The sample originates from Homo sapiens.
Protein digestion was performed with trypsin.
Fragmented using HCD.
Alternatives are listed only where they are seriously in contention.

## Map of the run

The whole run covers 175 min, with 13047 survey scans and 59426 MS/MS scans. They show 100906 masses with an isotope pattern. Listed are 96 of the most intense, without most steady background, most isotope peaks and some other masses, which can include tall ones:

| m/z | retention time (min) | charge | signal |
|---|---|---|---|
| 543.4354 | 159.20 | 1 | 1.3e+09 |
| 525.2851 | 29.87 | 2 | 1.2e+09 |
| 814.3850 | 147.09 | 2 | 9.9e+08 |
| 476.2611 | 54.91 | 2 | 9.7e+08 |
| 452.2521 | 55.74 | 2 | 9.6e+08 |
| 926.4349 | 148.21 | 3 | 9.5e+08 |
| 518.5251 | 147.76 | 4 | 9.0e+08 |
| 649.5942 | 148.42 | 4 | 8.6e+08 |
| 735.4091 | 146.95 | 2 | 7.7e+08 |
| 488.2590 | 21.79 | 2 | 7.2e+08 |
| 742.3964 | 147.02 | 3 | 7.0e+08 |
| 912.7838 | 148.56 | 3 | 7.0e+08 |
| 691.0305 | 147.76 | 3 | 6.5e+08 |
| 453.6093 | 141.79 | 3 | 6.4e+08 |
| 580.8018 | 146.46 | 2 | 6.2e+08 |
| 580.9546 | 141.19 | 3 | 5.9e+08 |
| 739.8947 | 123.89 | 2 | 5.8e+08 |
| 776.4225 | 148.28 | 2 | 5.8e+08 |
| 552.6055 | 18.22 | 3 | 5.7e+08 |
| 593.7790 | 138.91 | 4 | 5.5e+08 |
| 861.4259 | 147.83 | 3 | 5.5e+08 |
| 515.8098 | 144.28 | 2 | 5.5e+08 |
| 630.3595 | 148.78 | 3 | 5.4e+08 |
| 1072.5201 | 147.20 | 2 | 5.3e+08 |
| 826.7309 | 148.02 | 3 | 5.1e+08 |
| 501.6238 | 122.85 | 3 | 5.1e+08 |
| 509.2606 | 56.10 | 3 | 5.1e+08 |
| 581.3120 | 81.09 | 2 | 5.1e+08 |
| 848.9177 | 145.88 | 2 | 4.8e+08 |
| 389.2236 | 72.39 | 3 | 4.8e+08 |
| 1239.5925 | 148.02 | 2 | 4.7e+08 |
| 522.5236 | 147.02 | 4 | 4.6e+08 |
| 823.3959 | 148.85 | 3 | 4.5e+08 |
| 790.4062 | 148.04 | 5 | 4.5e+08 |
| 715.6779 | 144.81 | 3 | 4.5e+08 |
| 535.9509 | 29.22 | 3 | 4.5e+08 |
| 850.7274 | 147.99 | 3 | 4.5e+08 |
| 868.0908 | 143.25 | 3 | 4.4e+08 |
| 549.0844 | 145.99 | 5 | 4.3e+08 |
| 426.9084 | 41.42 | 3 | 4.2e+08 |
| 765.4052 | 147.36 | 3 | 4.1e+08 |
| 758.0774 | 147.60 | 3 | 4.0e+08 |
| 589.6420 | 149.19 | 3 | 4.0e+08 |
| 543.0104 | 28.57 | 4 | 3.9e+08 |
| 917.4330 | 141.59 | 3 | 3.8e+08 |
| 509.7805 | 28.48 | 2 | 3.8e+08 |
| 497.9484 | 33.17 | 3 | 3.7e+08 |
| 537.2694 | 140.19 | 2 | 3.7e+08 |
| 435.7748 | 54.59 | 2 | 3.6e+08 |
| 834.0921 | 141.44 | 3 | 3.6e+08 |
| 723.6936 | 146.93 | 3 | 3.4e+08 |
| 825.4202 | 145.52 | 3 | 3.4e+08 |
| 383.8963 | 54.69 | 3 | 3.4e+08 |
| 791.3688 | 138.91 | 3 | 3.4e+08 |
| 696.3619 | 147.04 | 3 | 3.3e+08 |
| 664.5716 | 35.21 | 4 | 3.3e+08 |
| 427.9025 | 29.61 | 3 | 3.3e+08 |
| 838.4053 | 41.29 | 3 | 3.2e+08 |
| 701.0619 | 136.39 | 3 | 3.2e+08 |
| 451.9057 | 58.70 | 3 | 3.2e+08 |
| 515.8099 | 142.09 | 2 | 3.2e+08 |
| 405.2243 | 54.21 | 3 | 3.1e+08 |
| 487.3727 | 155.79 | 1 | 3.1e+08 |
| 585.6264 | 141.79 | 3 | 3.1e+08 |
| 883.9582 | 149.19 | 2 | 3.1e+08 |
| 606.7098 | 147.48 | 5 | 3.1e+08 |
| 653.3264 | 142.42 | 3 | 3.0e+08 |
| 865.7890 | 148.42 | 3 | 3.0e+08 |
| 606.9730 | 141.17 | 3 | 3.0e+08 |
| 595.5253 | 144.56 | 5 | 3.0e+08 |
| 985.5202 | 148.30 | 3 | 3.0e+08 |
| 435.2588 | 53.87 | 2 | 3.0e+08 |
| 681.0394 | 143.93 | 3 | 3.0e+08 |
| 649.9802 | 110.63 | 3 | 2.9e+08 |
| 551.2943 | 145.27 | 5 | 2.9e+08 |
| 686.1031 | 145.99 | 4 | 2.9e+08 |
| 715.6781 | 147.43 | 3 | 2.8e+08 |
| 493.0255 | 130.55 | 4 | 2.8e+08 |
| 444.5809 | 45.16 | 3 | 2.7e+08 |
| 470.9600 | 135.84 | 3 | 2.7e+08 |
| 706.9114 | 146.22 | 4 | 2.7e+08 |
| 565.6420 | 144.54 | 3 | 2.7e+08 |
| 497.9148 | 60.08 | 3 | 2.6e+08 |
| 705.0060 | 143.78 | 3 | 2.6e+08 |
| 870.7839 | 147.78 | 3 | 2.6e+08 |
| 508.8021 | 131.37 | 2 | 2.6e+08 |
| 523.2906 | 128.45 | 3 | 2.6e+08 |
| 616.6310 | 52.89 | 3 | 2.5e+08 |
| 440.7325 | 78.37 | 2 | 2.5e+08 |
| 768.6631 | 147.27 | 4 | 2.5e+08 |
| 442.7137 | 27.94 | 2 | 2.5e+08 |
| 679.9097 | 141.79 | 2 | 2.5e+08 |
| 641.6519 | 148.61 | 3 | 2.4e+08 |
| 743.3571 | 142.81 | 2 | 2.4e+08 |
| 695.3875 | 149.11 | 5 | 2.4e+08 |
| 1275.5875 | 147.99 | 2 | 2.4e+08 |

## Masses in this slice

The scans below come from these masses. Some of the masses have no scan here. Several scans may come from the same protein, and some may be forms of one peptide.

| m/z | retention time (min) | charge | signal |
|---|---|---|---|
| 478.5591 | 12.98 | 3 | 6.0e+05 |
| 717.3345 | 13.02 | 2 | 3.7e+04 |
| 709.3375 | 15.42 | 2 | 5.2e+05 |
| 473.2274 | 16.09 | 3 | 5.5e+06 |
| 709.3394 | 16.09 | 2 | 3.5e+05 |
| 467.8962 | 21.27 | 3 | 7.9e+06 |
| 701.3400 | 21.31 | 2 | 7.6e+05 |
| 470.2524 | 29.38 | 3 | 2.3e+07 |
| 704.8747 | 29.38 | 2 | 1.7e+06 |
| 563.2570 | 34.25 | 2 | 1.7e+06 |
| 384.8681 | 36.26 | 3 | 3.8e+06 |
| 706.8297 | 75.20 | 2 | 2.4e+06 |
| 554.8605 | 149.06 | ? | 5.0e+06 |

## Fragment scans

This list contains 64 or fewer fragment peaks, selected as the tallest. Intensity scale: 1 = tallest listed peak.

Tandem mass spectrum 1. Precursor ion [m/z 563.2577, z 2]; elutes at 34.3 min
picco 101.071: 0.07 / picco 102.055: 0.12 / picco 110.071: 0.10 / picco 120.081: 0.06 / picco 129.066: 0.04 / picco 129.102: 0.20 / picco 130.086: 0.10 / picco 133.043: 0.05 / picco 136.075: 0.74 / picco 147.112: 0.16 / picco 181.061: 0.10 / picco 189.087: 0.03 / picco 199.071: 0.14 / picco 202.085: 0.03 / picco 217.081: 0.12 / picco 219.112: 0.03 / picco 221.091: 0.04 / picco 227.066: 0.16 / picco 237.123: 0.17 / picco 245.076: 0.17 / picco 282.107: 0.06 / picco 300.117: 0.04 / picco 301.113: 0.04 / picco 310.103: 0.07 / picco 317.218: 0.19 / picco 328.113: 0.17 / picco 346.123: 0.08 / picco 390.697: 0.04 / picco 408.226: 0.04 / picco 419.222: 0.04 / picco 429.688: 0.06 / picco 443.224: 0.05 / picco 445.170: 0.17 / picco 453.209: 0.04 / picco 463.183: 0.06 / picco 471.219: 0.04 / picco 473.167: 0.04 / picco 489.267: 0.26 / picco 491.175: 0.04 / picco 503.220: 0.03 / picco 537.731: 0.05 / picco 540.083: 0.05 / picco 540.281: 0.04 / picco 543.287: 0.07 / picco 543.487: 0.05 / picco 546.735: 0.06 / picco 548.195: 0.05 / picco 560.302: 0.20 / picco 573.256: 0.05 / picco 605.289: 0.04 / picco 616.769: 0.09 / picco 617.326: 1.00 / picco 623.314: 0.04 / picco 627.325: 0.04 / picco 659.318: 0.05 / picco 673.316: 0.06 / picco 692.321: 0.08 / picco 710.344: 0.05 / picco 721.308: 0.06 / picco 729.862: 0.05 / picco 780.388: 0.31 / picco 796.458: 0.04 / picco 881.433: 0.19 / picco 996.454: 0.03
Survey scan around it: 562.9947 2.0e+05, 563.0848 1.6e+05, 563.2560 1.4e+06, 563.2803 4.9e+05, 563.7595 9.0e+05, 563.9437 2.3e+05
Ranking: {"EDTYGAGDGLK": "99%"}
Matched peaks: {"y7+": 617.326, "immonium Y": 136.075, "y8+": 780.388, "y5+": 489.267, "y1-H2O+": 129.102, "y6+": 560.302, "y3+": 317.218, "y9+": 881.433, "b2+": 245.076, "b3-H2O+": 328.113, "y1+": 147.112, "b2-H2O+": 227.066, "a2+": 217.081, "a1+": 102.055, "y1-NH3+": 130.086, "b3+": 346.123, "internal GA-CO": 101.071, "b5-H2O+": 548.195, "b4-H2O+": 491.175, "y8++": 390.697, "internal GA": 129.066, "internal YG": 221.091, "internal GAGD": 301.113, "y10+": 996.454}

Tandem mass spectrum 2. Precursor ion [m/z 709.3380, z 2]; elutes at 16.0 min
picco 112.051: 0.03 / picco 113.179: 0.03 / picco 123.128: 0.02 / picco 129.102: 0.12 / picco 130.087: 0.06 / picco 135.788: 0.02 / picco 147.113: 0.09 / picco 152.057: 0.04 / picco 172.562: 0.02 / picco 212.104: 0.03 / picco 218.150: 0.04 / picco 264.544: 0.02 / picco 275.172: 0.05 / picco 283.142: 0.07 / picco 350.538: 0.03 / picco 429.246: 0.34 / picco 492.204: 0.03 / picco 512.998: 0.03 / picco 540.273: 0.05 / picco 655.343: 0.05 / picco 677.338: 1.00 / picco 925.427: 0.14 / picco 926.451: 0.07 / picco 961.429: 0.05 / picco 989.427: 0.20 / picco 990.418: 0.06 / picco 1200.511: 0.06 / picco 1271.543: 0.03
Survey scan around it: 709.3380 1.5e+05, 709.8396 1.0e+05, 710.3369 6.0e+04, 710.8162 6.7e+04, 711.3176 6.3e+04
Ranking: {"GM(+15.99)MRPNASQPGGAK": "45%", "GMM(+15.99)RPNASQPGGAK": "40%"}
These differ only in where the modification sits.
Matched peaks, taking the likeliest candidate: {"prec-CH4SO++": 677.338, "y5+": 429.246, "b9+": 989.427, "b9-CH4SO+": 925.427, "y1-H2O+": 129.102, "y1+": 147.113, "y10+": 926.451, "internal PNA": 283.142, "y1-NH3+": 130.087, "b12+": 1200.511, "a9+": 961.429, "y3+": 275.172, "y6-NH3+": 540.273, "y2+": 218.150, "b13+": 1271.543, "b4+": 492.204, "internal PGG": 212.104}

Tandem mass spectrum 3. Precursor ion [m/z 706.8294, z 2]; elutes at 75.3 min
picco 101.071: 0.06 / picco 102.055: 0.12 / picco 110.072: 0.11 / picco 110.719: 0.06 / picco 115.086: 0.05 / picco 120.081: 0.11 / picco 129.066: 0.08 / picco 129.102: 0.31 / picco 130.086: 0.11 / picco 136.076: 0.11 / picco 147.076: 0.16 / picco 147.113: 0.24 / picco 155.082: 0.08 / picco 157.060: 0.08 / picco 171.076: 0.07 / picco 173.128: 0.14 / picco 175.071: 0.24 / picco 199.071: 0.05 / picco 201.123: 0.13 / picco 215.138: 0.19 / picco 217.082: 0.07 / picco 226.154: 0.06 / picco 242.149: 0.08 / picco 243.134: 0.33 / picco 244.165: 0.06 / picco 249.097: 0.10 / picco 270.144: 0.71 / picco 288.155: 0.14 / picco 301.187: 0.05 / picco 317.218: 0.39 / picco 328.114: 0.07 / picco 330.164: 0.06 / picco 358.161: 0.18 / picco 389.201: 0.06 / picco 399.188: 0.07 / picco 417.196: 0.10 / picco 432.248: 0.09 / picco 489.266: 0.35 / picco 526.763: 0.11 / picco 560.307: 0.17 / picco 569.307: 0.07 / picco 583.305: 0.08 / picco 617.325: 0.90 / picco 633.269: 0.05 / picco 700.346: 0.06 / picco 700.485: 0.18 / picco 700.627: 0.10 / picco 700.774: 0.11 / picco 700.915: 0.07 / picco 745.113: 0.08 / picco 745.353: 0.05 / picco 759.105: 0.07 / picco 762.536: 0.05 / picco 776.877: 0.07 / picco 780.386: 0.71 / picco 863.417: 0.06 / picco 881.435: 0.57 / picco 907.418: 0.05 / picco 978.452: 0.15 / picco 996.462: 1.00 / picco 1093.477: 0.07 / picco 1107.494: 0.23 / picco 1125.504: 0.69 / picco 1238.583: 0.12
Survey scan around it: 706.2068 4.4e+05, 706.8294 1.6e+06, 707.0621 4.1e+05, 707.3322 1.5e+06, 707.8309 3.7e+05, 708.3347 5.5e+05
Relative to scan 1, the neutral mass is about 287.14 Da heavier. The peaks in common include that scan's y1+, y3+, y5+, y6+, y7+, y8+, y9+ and y10+. Moved by the same mass: scan 1's b3+ to 633.269 (b6+ here).
Ranking: {"SSLEDTYGAGDGLK": "99%"}
Matched peaks: {"y10+": 996.462, "y7+": 617.325, "b3-H2O+": 270.144, "y8+": 780.386, "y11+": 1125.504, "y9+": 881.435, "y3+": 317.218, "y5+": 489.266, "internal LE": 243.134, "y1-H2O+": 129.102, "y1+": 147.113, "b2+": 175.071, "y11-H2O+": 1107.494, "internal LE-CO": 215.138, "internal LED": 358.161, "y6+": 560.307, "a2+": 147.076, "y10-H2O+": 978.452, "b3+": 288.155, "internal SL-CO": 173.128, "internal SL": 201.123, "y12+": 1238.583, "immonium E": 102.055, "immonium Y": 136.076, "y1-NH3+": 130.086, "b4+": 417.196, "y4+": 432.248, "internal GA": 129.066, "b2-H2O+": 157.060, "internal DT": 217.082, "b4-H2O+": 399.188, "internal SLE": 330.164, "y9-H2O+": 863.417, "a4+": 389.201, "internal GA-CO": 101.071, "internal DT-H2O": 199.071, "b6+": 633.269}

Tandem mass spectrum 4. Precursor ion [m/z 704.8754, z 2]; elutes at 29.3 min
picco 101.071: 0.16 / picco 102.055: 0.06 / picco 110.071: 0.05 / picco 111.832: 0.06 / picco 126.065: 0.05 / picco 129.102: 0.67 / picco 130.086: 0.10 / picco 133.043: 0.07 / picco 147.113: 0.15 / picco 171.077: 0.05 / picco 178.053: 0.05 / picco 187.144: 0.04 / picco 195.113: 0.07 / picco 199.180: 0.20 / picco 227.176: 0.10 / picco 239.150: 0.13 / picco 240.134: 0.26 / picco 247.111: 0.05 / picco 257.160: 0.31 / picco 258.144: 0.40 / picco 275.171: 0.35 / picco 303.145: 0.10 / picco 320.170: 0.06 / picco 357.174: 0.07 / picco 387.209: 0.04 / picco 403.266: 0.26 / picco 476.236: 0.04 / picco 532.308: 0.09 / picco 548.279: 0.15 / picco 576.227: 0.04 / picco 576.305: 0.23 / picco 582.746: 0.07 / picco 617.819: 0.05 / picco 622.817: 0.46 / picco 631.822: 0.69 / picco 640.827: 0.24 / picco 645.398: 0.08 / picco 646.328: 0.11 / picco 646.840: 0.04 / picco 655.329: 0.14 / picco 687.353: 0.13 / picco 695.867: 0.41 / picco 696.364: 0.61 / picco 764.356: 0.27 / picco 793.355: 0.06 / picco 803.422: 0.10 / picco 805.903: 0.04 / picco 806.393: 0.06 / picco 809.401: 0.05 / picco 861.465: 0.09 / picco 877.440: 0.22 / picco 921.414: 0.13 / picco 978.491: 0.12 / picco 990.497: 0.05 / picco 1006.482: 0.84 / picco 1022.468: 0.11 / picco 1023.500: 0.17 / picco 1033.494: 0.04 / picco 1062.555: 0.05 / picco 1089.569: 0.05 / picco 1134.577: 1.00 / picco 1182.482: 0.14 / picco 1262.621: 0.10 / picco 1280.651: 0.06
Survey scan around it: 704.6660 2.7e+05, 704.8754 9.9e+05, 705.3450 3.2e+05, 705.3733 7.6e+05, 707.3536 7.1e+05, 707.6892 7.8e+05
Ranking: {"YRVESELEKQK": "99%"}
Matched peaks: {"b9+": 1134.577, "b8+": 1006.482, "b10++": 631.822, "y1-H2O+": 129.102, "prec-NH3++": 696.364, "b10-H2O++": 622.817, "prec-H2O++": 695.867, "y2-NH3+": 258.144, "y2+": 275.171, "y2-H2O+": 257.160, "b6+": 764.356, "y3+": 403.266, "b7+": 877.440, "immonium Q": 101.071, "b4+": 548.279, "y1+": 147.113, "a8+": 978.491, "y1-NH3+": 130.086, "b2-NH3+": 303.145, "y7+": 861.465, "y4+": 532.308, "y5+": 645.398, "immonium E": 102.055, "b2+": 320.170, "y9+": 1089.569}
Looks chimeric with: IIC(+57.02)TGATSEEEAK [z=2] - b2+ 227.176, b3+ 387.209, y4+ 476.236, y7+ 793.355, y9+ 921.414, y10+ 1022.468

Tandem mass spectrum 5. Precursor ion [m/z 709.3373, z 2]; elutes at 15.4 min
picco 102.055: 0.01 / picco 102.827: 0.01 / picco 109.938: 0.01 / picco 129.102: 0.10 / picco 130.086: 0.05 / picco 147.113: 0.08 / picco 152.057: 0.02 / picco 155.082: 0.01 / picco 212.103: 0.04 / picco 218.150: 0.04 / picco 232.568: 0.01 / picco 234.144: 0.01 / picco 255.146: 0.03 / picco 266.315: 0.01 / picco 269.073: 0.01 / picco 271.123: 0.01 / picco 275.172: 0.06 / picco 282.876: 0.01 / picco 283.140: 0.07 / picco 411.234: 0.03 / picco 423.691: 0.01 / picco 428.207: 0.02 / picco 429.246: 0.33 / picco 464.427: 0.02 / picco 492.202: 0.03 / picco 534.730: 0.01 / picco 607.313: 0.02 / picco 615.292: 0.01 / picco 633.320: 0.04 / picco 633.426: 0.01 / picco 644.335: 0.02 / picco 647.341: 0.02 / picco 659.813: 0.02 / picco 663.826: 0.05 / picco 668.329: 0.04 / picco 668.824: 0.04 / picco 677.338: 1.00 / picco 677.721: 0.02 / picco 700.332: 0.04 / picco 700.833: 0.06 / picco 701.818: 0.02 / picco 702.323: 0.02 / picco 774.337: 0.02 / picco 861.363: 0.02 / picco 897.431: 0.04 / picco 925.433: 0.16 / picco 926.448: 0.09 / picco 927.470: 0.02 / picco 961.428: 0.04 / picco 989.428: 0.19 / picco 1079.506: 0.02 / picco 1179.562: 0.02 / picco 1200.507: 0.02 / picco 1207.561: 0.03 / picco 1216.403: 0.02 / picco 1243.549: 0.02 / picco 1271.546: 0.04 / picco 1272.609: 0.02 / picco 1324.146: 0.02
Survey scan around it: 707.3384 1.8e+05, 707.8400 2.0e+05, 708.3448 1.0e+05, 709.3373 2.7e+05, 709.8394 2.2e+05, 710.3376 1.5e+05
Ranking: {"GM(+15.99)MRPNASQPGGAK": "70%", "GMM(+15.99)RPNASQPGGAK": "30%"}
These differ only in where the modification sits.
Matched peaks, taking the likeliest candidate: {"prec-CH4SO++": 677.338, "y5+": 429.246, "b9+": 989.428, "b9-CH4SO+": 925.433, "y1-H2O+": 129.102, "y1+": 147.113, "internal PNA": 283.140, "y3+": 275.172, "prec-NH3++": 700.833, "y1-NH3+": 130.086, "y2+": 218.150, "prec-H2O++": 700.332, "a9+": 961.428, "b13+": 1271.546, "internal PGG": 212.103, "b13-CH4SO+": 1207.561, "b4+": 492.202, "b7+": 774.337, "b11-CH4SO+": 1079.506, "b8+": 861.363, "b12+": 1200.507, "b4-CH4SO+": 428.207, "y7+": 644.335, "y12++": 607.313, "b10-H2O++": 534.730}

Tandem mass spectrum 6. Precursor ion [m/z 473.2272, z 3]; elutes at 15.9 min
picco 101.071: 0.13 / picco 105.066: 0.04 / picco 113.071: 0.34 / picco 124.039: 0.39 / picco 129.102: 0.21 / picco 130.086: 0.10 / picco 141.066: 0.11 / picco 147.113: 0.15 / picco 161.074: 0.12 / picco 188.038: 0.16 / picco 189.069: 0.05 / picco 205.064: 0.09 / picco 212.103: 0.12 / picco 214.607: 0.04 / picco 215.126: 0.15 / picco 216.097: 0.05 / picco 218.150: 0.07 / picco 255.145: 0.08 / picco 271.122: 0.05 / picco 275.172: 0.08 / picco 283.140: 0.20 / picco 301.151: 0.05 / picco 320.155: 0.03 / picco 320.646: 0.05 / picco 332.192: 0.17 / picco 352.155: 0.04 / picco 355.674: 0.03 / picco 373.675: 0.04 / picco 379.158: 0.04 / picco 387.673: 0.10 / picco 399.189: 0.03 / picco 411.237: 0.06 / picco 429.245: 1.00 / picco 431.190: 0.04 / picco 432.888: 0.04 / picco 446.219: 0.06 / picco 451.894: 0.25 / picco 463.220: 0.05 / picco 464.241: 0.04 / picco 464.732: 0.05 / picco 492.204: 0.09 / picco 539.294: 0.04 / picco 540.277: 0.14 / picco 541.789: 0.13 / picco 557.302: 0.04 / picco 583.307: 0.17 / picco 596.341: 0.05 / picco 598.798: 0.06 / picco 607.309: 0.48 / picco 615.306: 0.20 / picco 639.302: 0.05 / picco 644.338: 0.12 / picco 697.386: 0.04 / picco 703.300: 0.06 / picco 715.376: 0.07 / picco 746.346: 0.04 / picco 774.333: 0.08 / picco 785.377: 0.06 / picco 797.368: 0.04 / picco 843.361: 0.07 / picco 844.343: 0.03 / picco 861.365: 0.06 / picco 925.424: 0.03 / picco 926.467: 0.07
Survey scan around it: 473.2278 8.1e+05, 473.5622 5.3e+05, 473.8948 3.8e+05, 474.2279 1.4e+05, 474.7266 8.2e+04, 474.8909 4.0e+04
Ranking: {"GM(+15.99)MRPNASQPGGAK": "85%", "GMM(+15.99)RPNASQPGGAK": "15%"}
These differ only in where the modification sits.
Matched peaks, taking the likeliest candidate: {"y5+": 429.245, "y12++": 607.309, "prec-CH4SO+++": 451.894, "y1-H2O+": 129.102, "internal PNA": 283.140, "y4+": 332.192, "y5++": 215.126, "y1+": 147.113, "y6-NH3+": 540.277, "immonium Q": 101.071, "y11++": 541.789, "internal PN": 212.103, "y7+": 644.338, "b2-CH4SO+": 141.066, "b7++": 387.673, "y1-NH3+": 130.086, "b2+": 205.064, "b4+": 492.204, "y3+": 275.172, "b7+": 774.333, "y10+": 926.467, "b8-H2O+": 843.361, "y2+": 218.150, "y8+": 715.376, "b6+": 703.300, "b8+": 861.365, "y12-NH3++": 598.798, "internal SQ": 216.097, "b6-CH4SO+": 639.302, "a7+": 746.346, "b7-NH3++": 379.158, "y6+": 557.302, "b6++": 352.155, "b8++": 431.190, "b8-CH4SO+": 797.368, "b8-NH3+": 844.343}

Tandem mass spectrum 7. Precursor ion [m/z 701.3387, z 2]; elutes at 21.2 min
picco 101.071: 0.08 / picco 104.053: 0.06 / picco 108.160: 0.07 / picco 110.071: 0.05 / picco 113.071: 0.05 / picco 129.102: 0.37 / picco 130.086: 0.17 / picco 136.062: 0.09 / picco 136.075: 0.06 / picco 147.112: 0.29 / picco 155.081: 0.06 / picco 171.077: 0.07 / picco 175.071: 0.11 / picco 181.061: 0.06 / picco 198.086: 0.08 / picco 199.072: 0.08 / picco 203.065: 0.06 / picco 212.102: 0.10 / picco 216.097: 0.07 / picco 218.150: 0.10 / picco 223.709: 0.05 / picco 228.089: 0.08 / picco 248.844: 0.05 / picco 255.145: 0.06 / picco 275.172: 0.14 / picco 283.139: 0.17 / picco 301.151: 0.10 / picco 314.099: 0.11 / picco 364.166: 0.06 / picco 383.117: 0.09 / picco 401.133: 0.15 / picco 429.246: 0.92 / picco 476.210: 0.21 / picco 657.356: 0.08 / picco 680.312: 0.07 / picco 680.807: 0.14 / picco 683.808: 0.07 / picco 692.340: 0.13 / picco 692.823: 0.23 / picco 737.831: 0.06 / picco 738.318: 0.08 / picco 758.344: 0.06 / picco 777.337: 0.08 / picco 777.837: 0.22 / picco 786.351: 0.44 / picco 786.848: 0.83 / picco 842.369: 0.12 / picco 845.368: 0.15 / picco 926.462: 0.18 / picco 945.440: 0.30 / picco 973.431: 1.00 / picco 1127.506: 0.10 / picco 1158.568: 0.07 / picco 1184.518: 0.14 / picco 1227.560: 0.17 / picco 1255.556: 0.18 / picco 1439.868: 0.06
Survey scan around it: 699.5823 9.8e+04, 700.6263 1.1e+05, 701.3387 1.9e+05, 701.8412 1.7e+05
Relative to scan 6, this peptide measures about 16.00 Da lighter. Shared peaks include scan 6's y1+, y2+, y3+, y5+ and y10+. Shifted by that mass: scan 6's b4+ to 476.210, b7+ to 758.344, b8+ to 845.368.
Ranking: {"GMMRPNASQPGGAK": "99%"}
Matched peaks: {"b9+": 973.431, "y5+": 429.246, "y1-H2O+": 129.102, "a9+": 945.440, "y1+": 147.112, "prec-NH3++": 692.823, "b4+": 476.210, "b13+": 1255.556, "y10+": 926.462, "a13+": 1227.560, "y1-NH3+": 130.086, "internal PNA": 283.139, "b8+": 845.368, "y3+": 275.172, "b12+": 1184.518, "prec-H2O++": 692.340, "y2+": 218.150, "b11+": 1127.506, "internal PN": 212.102, "immonium Q": 101.071, "internal SQ-H2O": 198.086, "internal SQ": 216.097, "b7+": 758.344, "internal PG": 155.081, "immonium M": 104.053}

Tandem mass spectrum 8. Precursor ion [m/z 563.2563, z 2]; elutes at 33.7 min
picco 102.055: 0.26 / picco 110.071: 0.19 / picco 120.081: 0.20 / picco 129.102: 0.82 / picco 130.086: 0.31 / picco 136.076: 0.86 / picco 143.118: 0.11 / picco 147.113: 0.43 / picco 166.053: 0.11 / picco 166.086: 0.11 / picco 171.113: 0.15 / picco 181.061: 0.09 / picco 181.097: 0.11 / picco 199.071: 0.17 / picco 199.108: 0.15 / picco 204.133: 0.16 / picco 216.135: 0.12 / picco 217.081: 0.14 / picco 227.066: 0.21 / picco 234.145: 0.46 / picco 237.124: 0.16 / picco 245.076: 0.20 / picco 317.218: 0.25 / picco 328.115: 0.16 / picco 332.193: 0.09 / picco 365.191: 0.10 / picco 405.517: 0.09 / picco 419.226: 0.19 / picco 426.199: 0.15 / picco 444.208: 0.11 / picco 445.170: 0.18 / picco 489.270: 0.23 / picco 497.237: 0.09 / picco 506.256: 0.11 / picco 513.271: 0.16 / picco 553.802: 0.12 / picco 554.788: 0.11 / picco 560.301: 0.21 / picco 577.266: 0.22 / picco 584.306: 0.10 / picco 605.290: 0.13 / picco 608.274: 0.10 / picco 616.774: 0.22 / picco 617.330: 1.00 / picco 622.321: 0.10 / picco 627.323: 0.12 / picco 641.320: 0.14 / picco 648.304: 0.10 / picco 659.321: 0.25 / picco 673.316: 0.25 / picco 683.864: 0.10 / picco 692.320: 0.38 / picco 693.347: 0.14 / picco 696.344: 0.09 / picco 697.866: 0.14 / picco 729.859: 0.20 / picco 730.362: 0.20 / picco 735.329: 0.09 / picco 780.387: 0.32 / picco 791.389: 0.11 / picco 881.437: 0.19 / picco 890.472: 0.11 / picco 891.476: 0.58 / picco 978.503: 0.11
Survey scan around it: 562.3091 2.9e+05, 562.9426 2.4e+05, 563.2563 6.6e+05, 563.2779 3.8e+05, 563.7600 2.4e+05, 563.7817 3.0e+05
Same precursor as scan 1. Recurring here: that scan's b2+, y1+, y3+, y5+, y6+, y7+, y8+ and y9+.
Ranking: {"EDTYGAGDGLK": "99%"}
Matched peaks: {"y7+": 617.330, "immonium Y": 136.076, "y1-H2O+": 129.102, "y1+": 147.113, "y8+": 780.387, "y1-NH3+": 130.086, "a1+": 102.055, "y3+": 317.218, "y5+": 489.270, "y6+": 560.301, "b2-H2O+": 227.066, "b2+": 245.076, "y9+": 881.437, "b3-H2O+": 328.115, "a2+": 217.081}

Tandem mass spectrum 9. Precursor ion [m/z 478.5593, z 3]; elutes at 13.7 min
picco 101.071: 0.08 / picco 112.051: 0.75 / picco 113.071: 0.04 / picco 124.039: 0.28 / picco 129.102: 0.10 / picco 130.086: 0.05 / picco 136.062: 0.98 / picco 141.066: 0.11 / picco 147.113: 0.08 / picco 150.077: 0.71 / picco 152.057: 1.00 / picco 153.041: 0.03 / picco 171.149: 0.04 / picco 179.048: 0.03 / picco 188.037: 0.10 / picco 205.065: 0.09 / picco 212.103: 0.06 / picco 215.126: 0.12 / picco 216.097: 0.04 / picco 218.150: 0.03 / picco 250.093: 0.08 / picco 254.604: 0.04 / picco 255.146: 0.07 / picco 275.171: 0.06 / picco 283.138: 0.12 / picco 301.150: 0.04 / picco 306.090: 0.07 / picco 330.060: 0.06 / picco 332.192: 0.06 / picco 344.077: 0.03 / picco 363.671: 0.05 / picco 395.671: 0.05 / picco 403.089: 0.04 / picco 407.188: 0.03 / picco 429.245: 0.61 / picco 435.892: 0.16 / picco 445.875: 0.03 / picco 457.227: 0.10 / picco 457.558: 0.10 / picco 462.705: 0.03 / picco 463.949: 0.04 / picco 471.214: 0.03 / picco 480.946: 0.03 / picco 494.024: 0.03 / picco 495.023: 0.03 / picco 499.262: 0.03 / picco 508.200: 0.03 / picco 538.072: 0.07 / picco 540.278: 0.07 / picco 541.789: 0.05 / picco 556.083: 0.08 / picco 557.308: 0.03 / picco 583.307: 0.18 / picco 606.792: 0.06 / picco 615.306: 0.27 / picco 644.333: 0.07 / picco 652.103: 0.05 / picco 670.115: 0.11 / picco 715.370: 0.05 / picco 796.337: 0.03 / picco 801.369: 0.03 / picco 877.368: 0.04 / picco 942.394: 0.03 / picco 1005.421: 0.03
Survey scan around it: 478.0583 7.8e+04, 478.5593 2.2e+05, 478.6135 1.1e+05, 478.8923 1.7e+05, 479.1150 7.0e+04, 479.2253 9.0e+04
Against scan 6, the neutral mass is about 16.00 Da heavier. The peaks in common include scan 6's y3+, y4+, y5+, y5++, y6+, y7+, y8+ and y11++. Moved by the same mass, divided by the ion's charge: scan 6's b4+ to 508.200, b7++ to 395.671, b8+ to 877.368, y12++ to 615.306.
Ranking: {"GM(+15.99)M(+15.99)RPNASQPGGAK": "99%"}
Matched peaks: {"y5+": 429.245, "y12++": 615.306, "y12-CH4SO++": 583.307, "y5++": 215.126, "internal PNA": 283.138, "b2-CH4SO+": 141.066, "prec-CH4SO+++ isotope": 457.558, "y1-H2O+": 129.102, "prec-CH4SO+++": 457.227, "b2+": 205.065, "y1+": 147.113, "immonium Q": 101.071, "y6-NH3+": 540.278, "y7+": 644.333, "y4+": 332.192, "internal PGG": 212.103, "y3+": 275.171, "y12-NH3++": 606.792, "y11++": 541.789, "y1-NH3+": 130.086, "y8+": 715.370, "b7++": 395.671, "b8+": 877.368, "b4++": 254.604, "y6+": 557.308, "b4+": 508.200, "b9+": 1005.421, "y2+": 218.150}

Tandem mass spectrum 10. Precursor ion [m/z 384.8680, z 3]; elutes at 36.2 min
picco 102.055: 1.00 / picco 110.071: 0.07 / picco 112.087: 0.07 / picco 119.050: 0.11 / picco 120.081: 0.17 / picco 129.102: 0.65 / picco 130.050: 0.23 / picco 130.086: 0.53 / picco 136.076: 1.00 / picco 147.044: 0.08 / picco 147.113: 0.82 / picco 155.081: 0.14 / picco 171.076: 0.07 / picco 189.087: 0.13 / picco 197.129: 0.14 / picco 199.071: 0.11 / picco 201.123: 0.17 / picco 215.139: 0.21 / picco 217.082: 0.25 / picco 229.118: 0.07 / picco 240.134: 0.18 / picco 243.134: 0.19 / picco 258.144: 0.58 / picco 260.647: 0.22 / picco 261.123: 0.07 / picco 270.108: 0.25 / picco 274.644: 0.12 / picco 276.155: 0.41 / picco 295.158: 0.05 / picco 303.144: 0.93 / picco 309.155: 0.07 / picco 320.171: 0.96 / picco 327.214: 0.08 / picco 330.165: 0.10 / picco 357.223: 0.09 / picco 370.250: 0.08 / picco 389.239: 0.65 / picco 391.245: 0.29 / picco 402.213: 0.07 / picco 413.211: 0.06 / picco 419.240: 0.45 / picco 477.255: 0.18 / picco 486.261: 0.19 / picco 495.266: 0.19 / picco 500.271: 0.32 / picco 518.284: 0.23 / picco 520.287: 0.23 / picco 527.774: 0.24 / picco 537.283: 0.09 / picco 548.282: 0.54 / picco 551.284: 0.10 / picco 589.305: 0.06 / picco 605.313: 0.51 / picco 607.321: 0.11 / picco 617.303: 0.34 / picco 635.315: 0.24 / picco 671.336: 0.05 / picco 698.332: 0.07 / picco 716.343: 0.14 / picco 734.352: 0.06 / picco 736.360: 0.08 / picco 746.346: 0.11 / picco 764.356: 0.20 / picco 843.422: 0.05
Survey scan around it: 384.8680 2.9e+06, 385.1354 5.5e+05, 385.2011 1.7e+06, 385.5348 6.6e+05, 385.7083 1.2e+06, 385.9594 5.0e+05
Against scan 4, this peptide measures about 256.15 Da lighter. Recurring here: scan 4's b2+, b4+, b6+ and y1+. Moved by the same mass: that scan's y4+ to 276.155 (y2+ here), y5+ to 389.239 (y3+ here), y7+ to 605.313 (y5+ here).
Ranking: {"YRVESELEK": "99%"}
Matched peaks: {"immonium Y": 136.076, "immonium E": 102.055, "b2+": 320.171, "b2-NH3+": 303.144, "y1+": 147.113, "y3+": 389.239, "y1-H2O+": 129.102, "y2-H2O+": 258.144, "b4+": 548.282, "y1-NH3+": 130.086, "y5+": 605.313, "b3+": 419.240, "y2+": 276.155, "b5-H2O+": 617.303, "y4-H2O+": 500.271, "a3+": 391.245, "internal ES": 217.082, "b5+": 635.315, "y4+": 518.284, "a4+": 520.287, "internal EL-CO": 215.139, "b6+": 764.356, "y8++": 495.266, "internal EL": 243.134, "y8-H2O++": 486.261, "internal VE-CO": 201.123, "y6-H2O+": 716.343, "internal ES-CO": 189.087, "b4++": 274.644, "internal ES-H2O": 199.071, "a5+": 607.321, "b6-H2O+": 746.346, "internal SEL": 330.165, "a6+": 736.360, "b5-H2O++": 309.155, "immonium R-NH3": 112.087, "b3-NH3+": 402.213, "internal VE": 229.118, "y6+": 734.352}

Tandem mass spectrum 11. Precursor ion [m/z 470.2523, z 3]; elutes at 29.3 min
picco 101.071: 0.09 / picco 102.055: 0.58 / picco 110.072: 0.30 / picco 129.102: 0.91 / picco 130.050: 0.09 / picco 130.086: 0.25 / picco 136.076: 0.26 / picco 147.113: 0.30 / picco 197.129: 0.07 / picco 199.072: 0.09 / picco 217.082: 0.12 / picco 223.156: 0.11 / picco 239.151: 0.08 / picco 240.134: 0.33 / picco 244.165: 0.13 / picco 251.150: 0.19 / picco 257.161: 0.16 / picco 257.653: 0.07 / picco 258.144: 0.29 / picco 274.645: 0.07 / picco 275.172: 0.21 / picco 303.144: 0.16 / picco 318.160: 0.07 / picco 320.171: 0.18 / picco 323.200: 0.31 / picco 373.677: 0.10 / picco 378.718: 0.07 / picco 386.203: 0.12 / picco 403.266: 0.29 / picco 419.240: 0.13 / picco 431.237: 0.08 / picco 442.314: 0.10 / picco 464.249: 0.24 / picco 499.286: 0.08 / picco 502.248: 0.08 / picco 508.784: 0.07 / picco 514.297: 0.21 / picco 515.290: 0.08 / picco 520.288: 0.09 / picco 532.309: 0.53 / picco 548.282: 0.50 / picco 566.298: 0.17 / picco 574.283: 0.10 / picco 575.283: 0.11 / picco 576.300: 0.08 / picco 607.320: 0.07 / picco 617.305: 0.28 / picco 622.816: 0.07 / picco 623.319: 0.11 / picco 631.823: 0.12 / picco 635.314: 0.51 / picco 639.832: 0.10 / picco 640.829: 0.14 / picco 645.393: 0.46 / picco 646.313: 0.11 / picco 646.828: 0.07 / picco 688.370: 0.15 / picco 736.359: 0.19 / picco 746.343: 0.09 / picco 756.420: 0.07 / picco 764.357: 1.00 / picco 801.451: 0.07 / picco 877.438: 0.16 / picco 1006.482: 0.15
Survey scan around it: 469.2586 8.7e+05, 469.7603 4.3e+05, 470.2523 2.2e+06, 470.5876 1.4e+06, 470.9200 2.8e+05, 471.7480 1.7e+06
The same neutral mass as scan 4, in a different charge state and at about the same time. The peaks in common include scan 4's b7+, b8+, b10++, y1+, y2+, y3+, y4+ and y5+.
Ranking: {"YRVESELEKQK": "99%"}
Matched peaks: {"b6+": 764.357, "y1-H2O+": 129.102, "immonium E": 102.055, "y4+": 532.309, "b5+": 635.314, "b4+": 548.282, "y5+": 645.393, "y5++": 323.200, "y1+": 147.113, "y2-NH3+": 258.144, "y3+": 403.266, "b5-H2O+": 617.305, "immonium Y": 136.076, "y1-NH3+": 130.086, "prec-H2O+++": 464.249, "y2+": 275.172, "y4-H2O+": 514.297, "a6+": 736.359, "b2+": 320.171, "b7+": 877.438, "b2-NH3+": 303.144, "y2-H2O+": 257.161, "b8+": 1006.482, "b3+": 419.240, "internal EKQ": 386.203, "b10++": 631.823, "internal ES": 217.082, "b6-H2O++": 373.677, "immonium Q": 101.071, "a4+": 520.288, "internal ES-H2O": 199.072, "b6-H2O+": 746.343, "internal LEKQ": 499.286, "y7++": 431.237, "b5++": 318.160, "y4-H2O++": 257.653, "y6-H2O+": 756.420, "b4++": 274.645, "b10-H2O++": 622.816, "a5+": 607.320, "y6-H2O++": 378.718}

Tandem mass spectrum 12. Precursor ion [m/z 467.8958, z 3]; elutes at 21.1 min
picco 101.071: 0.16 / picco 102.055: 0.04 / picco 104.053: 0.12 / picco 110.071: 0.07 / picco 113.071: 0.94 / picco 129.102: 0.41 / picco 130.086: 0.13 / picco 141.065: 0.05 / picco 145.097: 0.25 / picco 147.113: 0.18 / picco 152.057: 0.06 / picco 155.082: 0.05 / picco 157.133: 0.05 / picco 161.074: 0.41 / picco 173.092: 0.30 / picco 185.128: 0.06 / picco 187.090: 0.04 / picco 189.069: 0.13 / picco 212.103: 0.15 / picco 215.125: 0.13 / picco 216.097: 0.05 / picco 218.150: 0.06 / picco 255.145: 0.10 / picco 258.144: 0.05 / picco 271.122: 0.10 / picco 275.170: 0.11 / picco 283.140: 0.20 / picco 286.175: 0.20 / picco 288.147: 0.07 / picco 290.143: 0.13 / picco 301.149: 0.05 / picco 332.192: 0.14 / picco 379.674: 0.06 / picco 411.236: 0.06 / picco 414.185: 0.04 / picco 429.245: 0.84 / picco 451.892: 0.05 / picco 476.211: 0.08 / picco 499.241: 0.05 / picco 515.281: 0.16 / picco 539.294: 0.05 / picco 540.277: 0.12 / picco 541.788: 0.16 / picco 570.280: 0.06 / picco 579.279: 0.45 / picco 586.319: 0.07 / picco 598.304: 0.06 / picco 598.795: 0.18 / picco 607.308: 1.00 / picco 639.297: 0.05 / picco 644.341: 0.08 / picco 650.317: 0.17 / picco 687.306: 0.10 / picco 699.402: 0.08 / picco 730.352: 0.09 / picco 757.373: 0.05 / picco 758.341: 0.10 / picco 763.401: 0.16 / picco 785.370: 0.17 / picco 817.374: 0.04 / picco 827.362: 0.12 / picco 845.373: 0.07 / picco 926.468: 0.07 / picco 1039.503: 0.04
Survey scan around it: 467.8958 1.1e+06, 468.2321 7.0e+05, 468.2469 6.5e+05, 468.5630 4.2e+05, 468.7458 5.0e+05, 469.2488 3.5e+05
Same neutral mass as scan 7, in a different charge state and at about the same time. Recurring here: scan 7's b4+, b7+, b8+, y1+, y2+, y3+, y5+ and y10+.
Ranking: {"GMMRPNASQPGGAK": "99%"}
Matched peaks: {"y12++": 607.308, "y5+": 429.245, "a2+": 161.074, "y1-H2O+": 129.102, "internal PNA": 283.140, "y1+": 147.113, "y12-NH3++": 598.795, "immonium Q": 101.071, "y11++": 541.788, "internal PN": 212.103, "y4+": 332.192, "y1-NH3+": 130.086, "b2+": 189.069, "y5++": 215.125, "y6-NH3+": 540.277, "immonium M": 104.053, "b8-H2O+": 827.362, "y3+": 275.170, "b7+": 758.341, "b6+": 687.306, "a7+": 730.352, "y7+": 644.341, "b4+": 476.211, "b8+": 845.373, "y10+": 926.468, "internal MR": 288.147, "y12-H2O++": 598.304, "b7++": 379.674, "y2+": 218.150, "internal MRPN": 499.241, "internal SQ": 216.097, "internal PG": 155.082, "y3-NH3+": 258.144, "b8-H2O++": 414.185, "a8+": 817.374}

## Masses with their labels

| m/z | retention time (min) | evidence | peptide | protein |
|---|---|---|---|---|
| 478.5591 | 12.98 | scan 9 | GM(+15.99)M(+15.99)RPNASQPGGAK | IQSEC2 |
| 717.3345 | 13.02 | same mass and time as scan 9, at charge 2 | GM(+15.99)M(+15.99)RPNASQPGGAK | IQSEC2 |
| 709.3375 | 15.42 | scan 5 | GM(+15.99)MRPNASQPGGAK (site uncertain) | IQSEC2 |
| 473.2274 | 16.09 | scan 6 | GM(+15.99)MRPNASQPGGAK (site uncertain) | IQSEC2 |
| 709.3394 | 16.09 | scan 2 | GM(+15.99)MRPNASQPGGAK (site uncertain) | IQSEC2 |
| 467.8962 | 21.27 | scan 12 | GMMRPNASQPGGAK | IQSEC2 |
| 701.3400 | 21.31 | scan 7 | GMMRPNASQPGGAK | IQSEC2 |
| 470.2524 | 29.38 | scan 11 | YRVESELEKQK | IQSEC2 |
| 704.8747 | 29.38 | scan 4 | YRVESELEKQK | IQSEC2 |
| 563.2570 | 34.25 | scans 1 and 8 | EDTYGAGDGLK | IQSEC2 |
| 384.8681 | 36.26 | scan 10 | YRVESELEK | IQSEC2 |
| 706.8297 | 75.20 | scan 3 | SSLEDTYGAGDGLK | IQSEC2 |
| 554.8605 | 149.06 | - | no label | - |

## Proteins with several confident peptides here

- Scans 1, 2, 3, 4, 5, 6, 7, 8, 9, 10, 11 and 12: 5 peptides of IQ motif and SEC7 domain-containing protein 2 (IQSEC2, Q5JU85). These scans cover residues 1089-1113 and 1123-1136 of its 1488 residues.